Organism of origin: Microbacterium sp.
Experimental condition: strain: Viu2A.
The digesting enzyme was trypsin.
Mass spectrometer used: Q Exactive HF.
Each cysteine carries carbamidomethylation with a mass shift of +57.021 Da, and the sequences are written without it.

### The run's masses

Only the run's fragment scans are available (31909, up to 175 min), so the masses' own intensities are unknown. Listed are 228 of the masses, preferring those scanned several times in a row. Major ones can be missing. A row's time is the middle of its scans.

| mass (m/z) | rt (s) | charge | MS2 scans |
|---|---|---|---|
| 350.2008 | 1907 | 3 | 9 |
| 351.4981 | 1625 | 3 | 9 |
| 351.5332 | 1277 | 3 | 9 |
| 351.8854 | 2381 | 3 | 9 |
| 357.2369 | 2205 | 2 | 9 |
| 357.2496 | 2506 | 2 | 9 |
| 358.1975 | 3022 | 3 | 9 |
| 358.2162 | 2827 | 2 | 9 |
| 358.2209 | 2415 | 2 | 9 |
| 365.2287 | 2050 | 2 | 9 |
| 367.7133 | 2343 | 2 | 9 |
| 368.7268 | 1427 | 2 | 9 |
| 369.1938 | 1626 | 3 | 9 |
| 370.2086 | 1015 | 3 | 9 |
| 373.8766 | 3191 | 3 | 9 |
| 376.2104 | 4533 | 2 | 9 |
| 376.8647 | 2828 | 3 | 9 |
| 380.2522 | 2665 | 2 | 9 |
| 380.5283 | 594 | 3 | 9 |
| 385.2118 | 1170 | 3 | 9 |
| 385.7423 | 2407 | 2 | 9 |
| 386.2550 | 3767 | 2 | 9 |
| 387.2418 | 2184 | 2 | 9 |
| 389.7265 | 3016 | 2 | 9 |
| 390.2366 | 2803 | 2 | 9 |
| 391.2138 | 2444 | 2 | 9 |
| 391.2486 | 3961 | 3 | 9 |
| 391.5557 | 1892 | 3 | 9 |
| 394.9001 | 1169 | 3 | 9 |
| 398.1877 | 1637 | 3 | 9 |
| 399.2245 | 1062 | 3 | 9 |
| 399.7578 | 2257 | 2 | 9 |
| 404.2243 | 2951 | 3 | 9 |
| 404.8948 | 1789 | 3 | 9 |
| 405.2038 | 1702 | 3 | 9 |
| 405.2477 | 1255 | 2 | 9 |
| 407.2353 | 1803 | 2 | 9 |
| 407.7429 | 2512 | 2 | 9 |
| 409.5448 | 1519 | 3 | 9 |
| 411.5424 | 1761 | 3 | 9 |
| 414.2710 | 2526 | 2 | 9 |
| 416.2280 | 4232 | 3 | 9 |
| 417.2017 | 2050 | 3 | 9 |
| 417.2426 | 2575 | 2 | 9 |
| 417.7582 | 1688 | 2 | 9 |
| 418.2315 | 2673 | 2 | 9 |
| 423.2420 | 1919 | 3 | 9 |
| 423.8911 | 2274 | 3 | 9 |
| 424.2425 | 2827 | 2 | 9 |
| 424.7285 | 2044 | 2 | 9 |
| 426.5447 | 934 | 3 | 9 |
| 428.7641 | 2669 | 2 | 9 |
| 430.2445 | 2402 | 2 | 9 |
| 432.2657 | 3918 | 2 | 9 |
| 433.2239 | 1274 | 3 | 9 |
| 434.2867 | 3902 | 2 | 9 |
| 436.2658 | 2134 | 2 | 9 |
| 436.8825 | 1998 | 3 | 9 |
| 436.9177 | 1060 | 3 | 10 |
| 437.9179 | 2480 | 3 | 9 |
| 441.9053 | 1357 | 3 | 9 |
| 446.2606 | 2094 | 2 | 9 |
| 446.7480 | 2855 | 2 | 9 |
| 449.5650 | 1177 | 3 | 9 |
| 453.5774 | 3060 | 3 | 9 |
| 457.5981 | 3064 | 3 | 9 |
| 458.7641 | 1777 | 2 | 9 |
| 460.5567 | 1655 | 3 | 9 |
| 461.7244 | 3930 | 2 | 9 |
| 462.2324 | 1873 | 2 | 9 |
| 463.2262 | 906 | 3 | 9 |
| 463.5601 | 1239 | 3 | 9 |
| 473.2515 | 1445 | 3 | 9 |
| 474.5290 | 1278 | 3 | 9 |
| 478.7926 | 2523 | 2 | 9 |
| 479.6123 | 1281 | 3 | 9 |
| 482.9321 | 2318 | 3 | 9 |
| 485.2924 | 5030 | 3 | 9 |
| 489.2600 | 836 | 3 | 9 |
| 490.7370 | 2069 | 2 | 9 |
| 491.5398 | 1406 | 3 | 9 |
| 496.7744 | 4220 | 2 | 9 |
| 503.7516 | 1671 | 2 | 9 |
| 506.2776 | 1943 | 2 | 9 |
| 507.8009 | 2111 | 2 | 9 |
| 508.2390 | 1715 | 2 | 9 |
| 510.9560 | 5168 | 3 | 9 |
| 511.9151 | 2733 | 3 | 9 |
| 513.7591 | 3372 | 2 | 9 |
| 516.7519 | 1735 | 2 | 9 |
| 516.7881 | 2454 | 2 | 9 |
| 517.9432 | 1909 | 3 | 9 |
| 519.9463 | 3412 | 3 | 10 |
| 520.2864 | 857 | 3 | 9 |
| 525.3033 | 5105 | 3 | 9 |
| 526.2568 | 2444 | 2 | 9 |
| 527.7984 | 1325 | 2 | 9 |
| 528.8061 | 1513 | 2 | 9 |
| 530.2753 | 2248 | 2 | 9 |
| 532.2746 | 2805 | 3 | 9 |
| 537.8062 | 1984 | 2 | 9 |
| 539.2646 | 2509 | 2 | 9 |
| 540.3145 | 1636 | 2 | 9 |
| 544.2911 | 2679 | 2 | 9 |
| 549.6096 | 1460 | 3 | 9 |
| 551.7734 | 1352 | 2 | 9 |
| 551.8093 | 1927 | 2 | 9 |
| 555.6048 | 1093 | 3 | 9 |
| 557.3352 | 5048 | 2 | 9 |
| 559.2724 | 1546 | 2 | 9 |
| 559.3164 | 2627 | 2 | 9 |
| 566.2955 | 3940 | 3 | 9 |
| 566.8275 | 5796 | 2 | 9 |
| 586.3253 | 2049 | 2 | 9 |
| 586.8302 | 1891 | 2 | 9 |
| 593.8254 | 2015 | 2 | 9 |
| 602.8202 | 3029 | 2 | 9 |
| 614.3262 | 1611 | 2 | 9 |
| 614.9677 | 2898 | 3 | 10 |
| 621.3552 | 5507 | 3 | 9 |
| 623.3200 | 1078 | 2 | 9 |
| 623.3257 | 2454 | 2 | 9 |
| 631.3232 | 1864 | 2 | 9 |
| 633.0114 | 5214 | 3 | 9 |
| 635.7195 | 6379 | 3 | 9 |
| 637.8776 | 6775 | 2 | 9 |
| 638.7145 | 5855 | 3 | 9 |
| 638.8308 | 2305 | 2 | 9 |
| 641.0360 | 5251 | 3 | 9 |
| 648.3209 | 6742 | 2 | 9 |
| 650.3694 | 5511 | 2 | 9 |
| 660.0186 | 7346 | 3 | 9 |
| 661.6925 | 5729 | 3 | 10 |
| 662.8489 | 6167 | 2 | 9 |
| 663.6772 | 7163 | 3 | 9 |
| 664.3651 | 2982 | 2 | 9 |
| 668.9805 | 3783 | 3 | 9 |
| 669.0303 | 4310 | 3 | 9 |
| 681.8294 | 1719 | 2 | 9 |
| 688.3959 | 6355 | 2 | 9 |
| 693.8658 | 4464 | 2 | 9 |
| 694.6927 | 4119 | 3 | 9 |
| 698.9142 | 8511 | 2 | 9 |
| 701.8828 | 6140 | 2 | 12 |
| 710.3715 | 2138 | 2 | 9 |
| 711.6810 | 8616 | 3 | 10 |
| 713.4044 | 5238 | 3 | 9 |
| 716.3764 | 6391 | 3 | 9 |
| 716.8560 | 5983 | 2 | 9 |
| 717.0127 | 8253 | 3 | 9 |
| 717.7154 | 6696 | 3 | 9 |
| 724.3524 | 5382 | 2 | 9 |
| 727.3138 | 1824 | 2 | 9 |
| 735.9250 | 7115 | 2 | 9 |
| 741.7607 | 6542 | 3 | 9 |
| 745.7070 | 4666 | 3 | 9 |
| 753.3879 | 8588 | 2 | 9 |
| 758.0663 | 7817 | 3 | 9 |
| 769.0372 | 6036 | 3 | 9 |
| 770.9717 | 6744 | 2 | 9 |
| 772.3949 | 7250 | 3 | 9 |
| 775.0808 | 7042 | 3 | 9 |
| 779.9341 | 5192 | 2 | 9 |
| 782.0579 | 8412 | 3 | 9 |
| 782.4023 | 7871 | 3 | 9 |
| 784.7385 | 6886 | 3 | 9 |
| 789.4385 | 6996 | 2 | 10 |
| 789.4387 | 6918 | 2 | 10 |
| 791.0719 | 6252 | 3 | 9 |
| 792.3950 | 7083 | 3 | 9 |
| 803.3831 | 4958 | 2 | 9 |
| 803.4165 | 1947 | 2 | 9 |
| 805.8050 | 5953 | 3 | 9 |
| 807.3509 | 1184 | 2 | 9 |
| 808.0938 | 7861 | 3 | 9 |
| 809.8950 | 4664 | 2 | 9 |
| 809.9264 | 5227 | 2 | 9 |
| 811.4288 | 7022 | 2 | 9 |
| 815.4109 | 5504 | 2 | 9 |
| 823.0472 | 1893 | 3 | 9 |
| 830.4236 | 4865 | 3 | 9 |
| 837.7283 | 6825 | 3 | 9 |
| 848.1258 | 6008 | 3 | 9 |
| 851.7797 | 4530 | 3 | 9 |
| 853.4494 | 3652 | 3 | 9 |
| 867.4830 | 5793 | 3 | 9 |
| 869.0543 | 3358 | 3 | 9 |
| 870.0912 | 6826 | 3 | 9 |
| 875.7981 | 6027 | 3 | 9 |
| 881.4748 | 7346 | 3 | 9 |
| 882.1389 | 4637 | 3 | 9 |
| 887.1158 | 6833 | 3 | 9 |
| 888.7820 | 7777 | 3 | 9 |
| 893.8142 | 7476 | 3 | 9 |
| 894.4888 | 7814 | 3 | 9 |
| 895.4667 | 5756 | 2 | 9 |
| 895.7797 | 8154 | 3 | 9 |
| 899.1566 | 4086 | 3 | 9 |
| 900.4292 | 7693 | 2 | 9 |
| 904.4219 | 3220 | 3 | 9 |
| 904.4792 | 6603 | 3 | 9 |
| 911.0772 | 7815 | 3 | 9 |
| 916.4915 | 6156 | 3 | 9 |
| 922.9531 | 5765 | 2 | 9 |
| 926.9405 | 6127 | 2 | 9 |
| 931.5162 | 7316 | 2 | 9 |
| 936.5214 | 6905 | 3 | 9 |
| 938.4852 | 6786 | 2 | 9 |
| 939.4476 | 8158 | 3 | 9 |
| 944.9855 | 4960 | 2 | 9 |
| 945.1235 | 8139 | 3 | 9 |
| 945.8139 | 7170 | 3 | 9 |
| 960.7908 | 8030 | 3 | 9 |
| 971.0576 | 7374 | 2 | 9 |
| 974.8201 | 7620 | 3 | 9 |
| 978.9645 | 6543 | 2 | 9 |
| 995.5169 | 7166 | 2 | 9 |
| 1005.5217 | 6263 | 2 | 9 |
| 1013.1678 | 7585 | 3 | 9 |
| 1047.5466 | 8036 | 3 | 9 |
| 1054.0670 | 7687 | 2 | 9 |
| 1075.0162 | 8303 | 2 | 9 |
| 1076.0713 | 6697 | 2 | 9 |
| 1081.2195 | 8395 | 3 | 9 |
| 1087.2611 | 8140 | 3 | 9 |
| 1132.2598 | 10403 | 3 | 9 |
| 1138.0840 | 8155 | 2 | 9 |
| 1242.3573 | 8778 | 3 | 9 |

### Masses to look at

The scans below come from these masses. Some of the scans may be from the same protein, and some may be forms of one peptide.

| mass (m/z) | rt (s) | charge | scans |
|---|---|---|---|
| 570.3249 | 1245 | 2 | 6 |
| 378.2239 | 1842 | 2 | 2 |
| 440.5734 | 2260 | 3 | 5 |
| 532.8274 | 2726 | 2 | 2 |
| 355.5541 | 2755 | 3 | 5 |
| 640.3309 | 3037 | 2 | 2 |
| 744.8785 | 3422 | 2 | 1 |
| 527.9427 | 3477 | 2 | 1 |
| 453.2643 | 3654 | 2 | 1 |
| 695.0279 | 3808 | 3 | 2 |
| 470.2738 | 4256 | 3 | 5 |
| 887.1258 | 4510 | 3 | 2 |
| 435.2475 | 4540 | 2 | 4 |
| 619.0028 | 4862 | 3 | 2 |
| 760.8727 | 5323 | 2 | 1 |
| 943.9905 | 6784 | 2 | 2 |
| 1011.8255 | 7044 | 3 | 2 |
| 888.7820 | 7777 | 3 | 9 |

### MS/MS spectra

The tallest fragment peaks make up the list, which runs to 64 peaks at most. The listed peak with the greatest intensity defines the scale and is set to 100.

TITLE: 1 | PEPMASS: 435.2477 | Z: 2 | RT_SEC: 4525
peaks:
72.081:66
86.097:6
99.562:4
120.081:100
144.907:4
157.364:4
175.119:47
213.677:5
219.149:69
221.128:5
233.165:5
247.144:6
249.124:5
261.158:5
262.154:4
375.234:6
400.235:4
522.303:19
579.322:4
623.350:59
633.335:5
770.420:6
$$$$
Proposed sequence: VFTFLSR - 99%
Protein: Tyrosine--tRNA ligase (tyrS, A0AAD3ZYT3, Microbacterium maritypicum)
Ion assignments:
- V immonium, 72.081
- L/I immonium, 86.097
- F immonium, 120.081
- y1, 175.119
- a2, 219.149
- int FT-CO, 221.128
- int FL-CO, 233.165
- b2, 247.144
- int FT, 249.124
- int FL, 261.158
- y2, 262.154
- y3, 375.234
- y4, 522.303
- y5, 623.350
- y6, 770.420

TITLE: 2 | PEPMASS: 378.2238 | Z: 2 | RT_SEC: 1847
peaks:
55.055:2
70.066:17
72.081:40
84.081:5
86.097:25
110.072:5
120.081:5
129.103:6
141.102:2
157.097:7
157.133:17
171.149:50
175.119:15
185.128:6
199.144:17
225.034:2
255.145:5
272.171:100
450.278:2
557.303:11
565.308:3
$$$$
Proposed sequence: VVLGDPR - 80%; else VVIGDPR - 10%
I/L variants: identical fragment masses.
Protein: Phenylacetic acid degradation bifunctional protein PaaZ (paaZ, A0AAD3X1Q4, Microbacterium maritypicum)
Ion assignments, assuming the first:
- P immonium, 70.066
- V immonium, 72.081
- L/I immonium, 86.097
- a2, 171.149
- y1, 175.119
- b2, 199.144
- y2-NH3, 255.145
- y2, 272.171
- y5, 557.303

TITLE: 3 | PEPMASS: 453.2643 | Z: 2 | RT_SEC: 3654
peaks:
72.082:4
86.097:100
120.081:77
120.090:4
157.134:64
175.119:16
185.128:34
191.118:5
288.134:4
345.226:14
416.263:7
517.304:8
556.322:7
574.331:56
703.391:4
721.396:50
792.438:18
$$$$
Proposed sequence: LAFGTAGLR - 99%
Protein: Phospho-sugar mutase (F6W70_15245, A0AAD3ZYJ1, Microbacterium maritypicum)
Ion assignments:
- L/I immonium, 86.097
- F immonium, 120.081
- a2, 157.134
- y1, 175.119
- b2, 185.128
- y3, 345.226
- y4, 416.263
- y5, 517.304
- y6-H2O, 556.322
- y6, 574.331
- y7-H2O, 703.391
- y7, 721.396
- y8, 792.438

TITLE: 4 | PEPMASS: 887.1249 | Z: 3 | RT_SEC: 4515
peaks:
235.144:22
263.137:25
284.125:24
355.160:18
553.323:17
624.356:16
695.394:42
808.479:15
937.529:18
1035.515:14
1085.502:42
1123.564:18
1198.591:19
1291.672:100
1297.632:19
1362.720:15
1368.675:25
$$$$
Proposed sequence: VYLGGADHGSQIVAPADAEIAAHIQR - 90%
Protein: Phospho-sugar mutase (F6W70_15245, A0AAD3ZYJ1, Microbacterium maritypicum)
Ion assignments:
- a2, 235.144
- b2, 263.137
- int PAD, 284.125
- int APAD, 355.160
- y4, 553.323
- y5, 624.356
- y6, 695.394
- y7, 808.479
- y8, 937.529
- b11, 1085.502
- y10, 1123.564
- b12, 1198.591
- y12, 1291.672
- b13, 1297.632
- y13, 1362.720
- b14, 1368.675

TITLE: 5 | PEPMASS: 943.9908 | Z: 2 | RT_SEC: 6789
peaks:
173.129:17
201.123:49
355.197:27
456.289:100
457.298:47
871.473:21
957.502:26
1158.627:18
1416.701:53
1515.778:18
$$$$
Proposed sequence: SLATVEESLSAIDDPLAR - 60%; else something unlisted - 40%
Protein: Aminopeptidase N (pepN, A0AAD3X676, Microbacterium maritypicum), if the peptide is right
Ion assignments:
- a2, 173.129
- b2, 201.123
- b4-H2O, 355.197
- y4, 456.289
- y9, 957.502

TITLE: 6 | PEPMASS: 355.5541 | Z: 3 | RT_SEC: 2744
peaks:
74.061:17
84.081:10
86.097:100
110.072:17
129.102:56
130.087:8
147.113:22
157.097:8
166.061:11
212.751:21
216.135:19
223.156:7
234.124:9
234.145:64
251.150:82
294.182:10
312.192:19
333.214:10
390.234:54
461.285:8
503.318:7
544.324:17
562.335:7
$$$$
Proposed sequence: LHPITLGVSK - 99%
Protein: Glucose-1-phosphate thymidylyltransferase RfbA (rfbA, A0ACD4B2Y3, Microbacterium maritypicum)
Ion assignments:
- y1++, 74.061
- K-NH3 immonium, 84.081
- L/I immonium, 86.097
- H immonium, 110.072
- y1-H2O, 129.102
- y1-NH3, 130.087
- y1, 147.113
- int GV, 157.097
- y2-H2O, 216.135
- a2, 223.156
- y2, 234.145
- b2, 251.150
- int PIT-H2O, 294.182
- int PIT, 312.192
- y3, 333.214
- y4, 390.234
- b4, 461.285
- y5, 503.318
- b5-H2O, 544.324
- b5, 562.335

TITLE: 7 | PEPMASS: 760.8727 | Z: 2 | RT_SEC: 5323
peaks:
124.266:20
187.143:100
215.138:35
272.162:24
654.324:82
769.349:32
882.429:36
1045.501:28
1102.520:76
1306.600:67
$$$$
Proposed sequence: TLGFGYLDTGSAYR - 99%
Protein: Cytidylate kinase (cmk, A0A4Y4B8N2, Microbacterium maritypicum)
Ion assignments:
- a2, 187.143
- b2, 215.138
- b3, 272.162
- y6, 654.324
- y7, 769.349
- y8, 882.429
- y9, 1045.501
- y10, 1102.520
- y12, 1306.600

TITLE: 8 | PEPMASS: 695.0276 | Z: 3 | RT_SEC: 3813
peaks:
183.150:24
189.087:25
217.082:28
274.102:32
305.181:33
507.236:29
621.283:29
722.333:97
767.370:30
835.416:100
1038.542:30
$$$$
Proposed sequence: SEGVSVHAIGTPLITNSDGTK - 90%
Protein: Tyrosine--tRNA ligase (tyrS, A0AAD3ZYT3, Microbacterium maritypicum)
Ion assignments:
- a2, 189.087
- b2, 217.082
- b3, 274.102
- y3, 305.181
- y5, 507.236
- y6, 621.283
- y7, 722.333
- b8, 767.370
- y8, 835.416

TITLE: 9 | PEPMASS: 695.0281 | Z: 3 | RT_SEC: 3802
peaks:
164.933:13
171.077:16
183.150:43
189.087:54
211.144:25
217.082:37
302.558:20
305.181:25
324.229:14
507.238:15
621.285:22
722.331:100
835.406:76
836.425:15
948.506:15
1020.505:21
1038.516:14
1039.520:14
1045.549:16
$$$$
Same precursor as scan 8 and at about the same time. Shared peaks include scan 8's b2, y3, y5, y6, y7 and y8.
Proposed sequence: SEGVSVHAIGTPLITNSDGTK - 90%
Protein: Tyrosine--tRNA ligase (tyrS, A0AAD3ZYT3, Microbacterium maritypicum)
Ion assignments:
- int PL-CO, 183.150
- a2, 189.087
- int PL, 211.144
- b2, 217.082
- y3, 305.181
- int PLI, 324.229
- y5, 507.238
- y6, 621.285
- y7, 722.331
- y8, 835.406
- y9, 948.506
- b11-H2O, 1020.505
- b11, 1038.516
- b11 13C, 1039.520
- y10, 1045.549

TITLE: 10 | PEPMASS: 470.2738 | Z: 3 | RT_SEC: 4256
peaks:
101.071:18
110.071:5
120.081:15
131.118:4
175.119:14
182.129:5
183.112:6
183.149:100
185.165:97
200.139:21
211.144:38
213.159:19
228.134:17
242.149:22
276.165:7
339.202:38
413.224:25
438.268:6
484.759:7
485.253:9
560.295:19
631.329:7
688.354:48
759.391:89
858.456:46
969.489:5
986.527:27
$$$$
Proposed sequence: VIPLQVAGAFHTR - 99%
Protein: [acyl-carrier-protein] S-malonyltransferase (MLI01_20040, A0A4Y4B8K9, Microbacterium maritypicum)
Ion assignments:
- Q immonium, 101.071
- H immonium, 110.071
- F immonium, 120.081
- y1, 175.119
- int IP-CO, 183.149
- a2, 185.165
- int QV-CO, 200.139
- int IP, 211.144
- b2, 213.159
- int QV, 228.134
- int LQ, 242.149
- y2, 276.165
- int PLQ, 339.202
- y3, 413.224
- int PLQV, 438.268
- y9-H2O++, 484.759
- y9-NH3++, 485.253
- y4, 560.295
- y5, 631.329
- y6, 688.354
- y7, 759.391
- y8, 858.456
- y9-NH3, 969.489
- y9, 986.527

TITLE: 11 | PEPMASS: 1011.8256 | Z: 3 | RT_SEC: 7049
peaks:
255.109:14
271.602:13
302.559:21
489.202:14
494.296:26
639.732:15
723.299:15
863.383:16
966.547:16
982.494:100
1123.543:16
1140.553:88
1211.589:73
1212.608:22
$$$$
Proposed sequence: FTSETDSINASILGTDAVAGTPEFDAYIK - 60%; else something unlisted - 40%
Protein: Phenylacetic acid degradation bifunctional protein PaaZ (paaZ, A0AAD3X1Q4, Microbacterium maritypicum), if the peptide is right
Ion assignments:
- y4, 494.296
- int PEFDAY, 723.299
- b8-H2O, 863.383
- y8, 982.494
- y10-NH3, 1123.543
- y10, 1140.553
- y11, 1211.589

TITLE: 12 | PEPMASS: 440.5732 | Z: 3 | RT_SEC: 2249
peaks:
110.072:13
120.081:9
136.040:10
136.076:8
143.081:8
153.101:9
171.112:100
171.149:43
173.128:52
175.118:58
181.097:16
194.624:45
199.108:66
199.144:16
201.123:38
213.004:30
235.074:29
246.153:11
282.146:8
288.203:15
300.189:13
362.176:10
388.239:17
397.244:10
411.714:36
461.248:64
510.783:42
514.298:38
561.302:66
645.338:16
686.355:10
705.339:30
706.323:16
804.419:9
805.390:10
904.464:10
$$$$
Proposed sequence: TPTVVVGYDGRR - 99%
Protein: Phospho-sugar mutase (F6W70_15245, A0AAD3ZYJ1, Microbacterium maritypicum)
Ion assignments:
- Y immonium, 136.076
- a2, 171.112
- int VV-CO, 171.149
- int TV-CO, 173.128
- y1, 175.118
- b2-H2O, 181.097
- y3++, 194.624
- b2, 199.108
- int VV, 199.144
- int TV, 201.123
- b3-H2O, 282.146
- int TVV, 300.189
- y6++, 362.176
- y3, 388.239
- int PTVV, 397.244
- y7++, 411.714
- y8++, 461.248
- y9++, 510.783
- y10++, 561.302
- y6-H2O, 705.339
- y6-NH3, 706.323
- y7-H2O, 804.419
- y7-NH3, 805.390
- y8-NH3, 904.464

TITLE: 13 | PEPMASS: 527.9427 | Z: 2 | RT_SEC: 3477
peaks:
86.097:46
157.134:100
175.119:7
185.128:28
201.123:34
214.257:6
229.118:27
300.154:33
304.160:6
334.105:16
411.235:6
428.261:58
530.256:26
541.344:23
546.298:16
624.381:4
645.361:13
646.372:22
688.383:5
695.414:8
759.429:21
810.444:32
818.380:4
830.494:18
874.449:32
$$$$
Proposed sequence: unknown

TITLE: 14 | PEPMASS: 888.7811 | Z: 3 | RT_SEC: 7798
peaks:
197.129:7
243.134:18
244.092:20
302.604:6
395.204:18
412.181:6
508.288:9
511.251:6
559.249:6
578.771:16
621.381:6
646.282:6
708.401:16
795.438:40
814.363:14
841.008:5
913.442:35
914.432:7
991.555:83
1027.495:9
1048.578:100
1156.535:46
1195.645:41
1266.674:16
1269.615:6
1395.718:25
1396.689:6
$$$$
Proposed sequence: FPDAQSPAVNEIEAFGPVSSIIGYR - 98%
Protein: Phenylacetic acid degradation bifunctional protein PaaZ (paaZ, A0AAD3X1Q4, Microbacterium maritypicum)
Ion assignments:
- int PV, 197.129
- int EI, 243.134
- int NE, 244.092
- y3, 395.204
- int PDAQ, 412.181
- y4, 508.288
- int PAVNE, 511.251
- b5, 559.249
- y5, 621.381
- b6, 646.282
- y6, 708.401
- y7, 795.438
- b8, 814.363
- b9, 913.442
- y9, 991.555
- b10, 1027.495
- y10, 1048.578
- b11, 1156.535
- y11, 1195.645
- y12, 1266.674
- b12, 1269.615
- y13, 1395.718

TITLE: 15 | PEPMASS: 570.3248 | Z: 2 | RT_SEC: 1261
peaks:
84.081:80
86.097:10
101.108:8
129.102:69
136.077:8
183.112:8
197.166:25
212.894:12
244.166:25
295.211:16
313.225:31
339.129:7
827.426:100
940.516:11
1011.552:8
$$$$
Proposed sequence: KALPSDVNAPK - 90%
Protein: Large ribosomal subunit protein bL20 (rplT, A0A4Y4B6B8, Microbacterium maritypicum)
Ion assignments:
- K-NH3 immonium, 84.081
- L/I immonium, 86.097
- a1, 101.108
- y1-H2O, 129.102
- b2-NH3, 183.112
- y2, 244.166
- b3-H2O, 295.211
- b3, 313.225
- y8, 827.426
- y9, 940.516
- y10, 1011.552

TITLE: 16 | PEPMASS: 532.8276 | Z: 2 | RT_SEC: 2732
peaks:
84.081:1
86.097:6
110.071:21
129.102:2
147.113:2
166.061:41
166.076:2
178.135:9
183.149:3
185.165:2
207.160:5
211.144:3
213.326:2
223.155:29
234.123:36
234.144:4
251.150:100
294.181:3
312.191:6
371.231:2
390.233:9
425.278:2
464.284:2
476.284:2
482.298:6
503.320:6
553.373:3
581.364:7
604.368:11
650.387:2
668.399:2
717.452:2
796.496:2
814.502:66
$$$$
Same neutral mass as scan 6, at another charge and at about the same time. Recurring here: that scan's b2, y1, y2, y4 and y5.
Proposed sequence: LHPITLGVSK - 99%
Protein: Glucose-1-phosphate thymidylyltransferase RfbA (rfbA, A0ACD4B2Y3, Microbacterium maritypicum)
Ion assignments:
- K-NH3 immonium, 84.081
- L/I immonium, 86.097
- H immonium, 110.071
- y1-H2O, 129.102
- y1, 147.113
- int PI-CO, 183.149
- int PI, 211.144
- a2, 223.155
- y2, 234.144
- b2, 251.150
- int PIT-H2O, 294.181
- int PIT, 312.191
- int TLGV, 371.231
- y4, 390.233
- int PITL, 425.278
- y9++, 476.284
- int PITLG, 482.298
- y5, 503.320
- int PITLGV, 581.364
- y6, 604.368
- y7, 717.452
- y8-H2O, 796.496
- y8, 814.502

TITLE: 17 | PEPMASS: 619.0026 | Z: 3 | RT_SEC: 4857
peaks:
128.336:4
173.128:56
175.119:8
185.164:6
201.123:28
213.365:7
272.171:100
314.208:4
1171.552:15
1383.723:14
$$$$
Proposed sequence: TVLVGDVDVTEAIRDPR - 90%
Protein: Cytidylate kinase (cmk, A0A4Y4B8N2, Microbacterium maritypicum)
Ion assignments:
- a2, 173.128
- y1, 175.119
- b2, 201.123
- y2, 272.171
- b3, 314.208

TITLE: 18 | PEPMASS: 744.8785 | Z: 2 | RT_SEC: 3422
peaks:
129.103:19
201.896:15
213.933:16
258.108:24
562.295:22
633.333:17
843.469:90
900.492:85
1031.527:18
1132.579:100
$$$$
Proposed sequence: AEGVTMGPLASTAQR - 99%
Protein: Phenylacetic acid degradation bifunctional protein PaaZ (paaZ, A0AAD3X1Q4, Microbacterium maritypicum)
Ion assignments:
- b3, 258.108
- y5, 562.295
- y6, 633.333
- y8, 843.469
- y9, 900.492
- y10, 1031.527
- y11, 1132.579

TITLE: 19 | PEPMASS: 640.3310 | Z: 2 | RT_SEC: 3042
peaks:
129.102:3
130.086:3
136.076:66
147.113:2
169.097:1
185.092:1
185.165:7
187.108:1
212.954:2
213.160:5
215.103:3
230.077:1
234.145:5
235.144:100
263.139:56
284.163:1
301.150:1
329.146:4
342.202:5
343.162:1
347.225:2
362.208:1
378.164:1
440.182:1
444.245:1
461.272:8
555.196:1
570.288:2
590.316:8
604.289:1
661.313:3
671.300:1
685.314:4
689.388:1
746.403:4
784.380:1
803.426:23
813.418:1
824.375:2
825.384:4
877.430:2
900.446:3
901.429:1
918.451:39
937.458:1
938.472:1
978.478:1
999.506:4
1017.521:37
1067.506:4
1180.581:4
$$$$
Proposed sequence: VYVDGGVENLSK - 99%
Protein: a variant or close relative of Phenylacetic acid degradation bifunctional protein PaaZ (paaZ, A0AAD3X1Q4, Microbacterium maritypicum)
Ion assignments:
- y1-H2O, 129.102
- y1-NH3, 130.086
- Y immonium, 136.076
- y1, 147.113
- int VD-CO, 187.108
- int VD, 215.103
- int DGG, 230.077
- y2, 234.145
- a2, 235.144
- b2, 263.139
- int VDGG, 329.146
- int VEN, 343.162
- y3, 347.225
- b3, 362.208
- int YVD, 378.164
- y4-NH3, 444.245
- y4, 461.272
- y5, 590.316
- y6, 689.388
- y7, 746.403
- y8, 803.426
- y9-H2O, 900.446
- y9-NH3, 901.429
- y9, 918.451
- y10-H2O, 999.506
- y10, 1017.521
- y11, 1180.581

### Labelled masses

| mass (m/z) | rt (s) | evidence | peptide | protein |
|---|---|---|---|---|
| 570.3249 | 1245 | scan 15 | KALPSDVNAPK | rplT |
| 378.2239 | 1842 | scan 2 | VVLGDPR (I or L uncertain) | paaZ |
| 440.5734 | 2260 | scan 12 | TPTVVVGYDGRR | Phospho-sugar mutase (A0AAD3ZYJ1) |
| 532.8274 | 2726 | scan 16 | LHPITLGVSK | rfbA |
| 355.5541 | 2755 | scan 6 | LHPITLGVSK | rfbA |
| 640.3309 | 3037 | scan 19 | VYVDGGVENLSK | a variant or close relative of paaZ |
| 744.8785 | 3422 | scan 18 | AEGVTMGPLASTAQR | paaZ |
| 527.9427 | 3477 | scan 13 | unknown | - |
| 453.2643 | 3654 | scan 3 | LAFGTAGLR | Phospho-sugar mutase (A0AAD3ZYJ1) |
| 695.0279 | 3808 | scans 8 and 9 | SEGVSVHAIGTPLITNSDGTK | tyrS |
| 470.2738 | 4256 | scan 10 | VIPLQVAGAFHTR | [acyl-carrier-protein] S-malonyltransferase (A0A4Y4B8K9) |
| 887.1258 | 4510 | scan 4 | VYLGGADHGSQIVAPADAEIAAHIQR | Phospho-sugar mutase (A0AAD3ZYJ1) |
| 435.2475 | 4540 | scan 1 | VFTFLSR | tyrS |
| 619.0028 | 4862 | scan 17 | TVLVGDVDVTEAIRDPR | cmk |
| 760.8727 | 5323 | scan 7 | TLGFGYLDTGSAYR | cmk |
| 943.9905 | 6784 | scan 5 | SLATVEESLSAIDDPLAR (uncertain) | pepN, if the peptide is right |
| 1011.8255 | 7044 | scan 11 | FTSETDSINASILGTDAVAGTPEFDAYIK (uncertain) | paaZ, if the peptide is right |
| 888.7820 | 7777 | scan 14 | FPDAQSPAVNEIEAFGPVSSIIGYR | paaZ |

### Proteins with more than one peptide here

- Scans 1, 8 and 9: 2 peptides of Tyrosine--tRNA ligase (tyrS, A0AAD3ZYT3, Microbacterium maritypicum). These scans cover residues 226-246 and 285-291 of its 433 residues.
- Scans 2, 14, 18 and 19: 4 peptides of Phenylacetic acid degradation bifunctional protein PaaZ (paaZ, A0AAD3X1Q4, Microbacterium maritypicum) or of its close relatives. Scan 11 may belong here too.
- Scans 3, 4 and 12: 3 peptides of Phospho-sugar mutase (F6W70_15245, A0AAD3ZYJ1, Microbacterium maritypicum). These scans cover residues 51-59, 93-104 and 165-190 of its 556 residues.
- Scans 7 and 17: 2 peptides of Cytidylate kinase (cmk, A0A4Y4B8N2, Microbacterium maritypicum). These scans cover residues 40-53 and 91-107 of its 239 residues.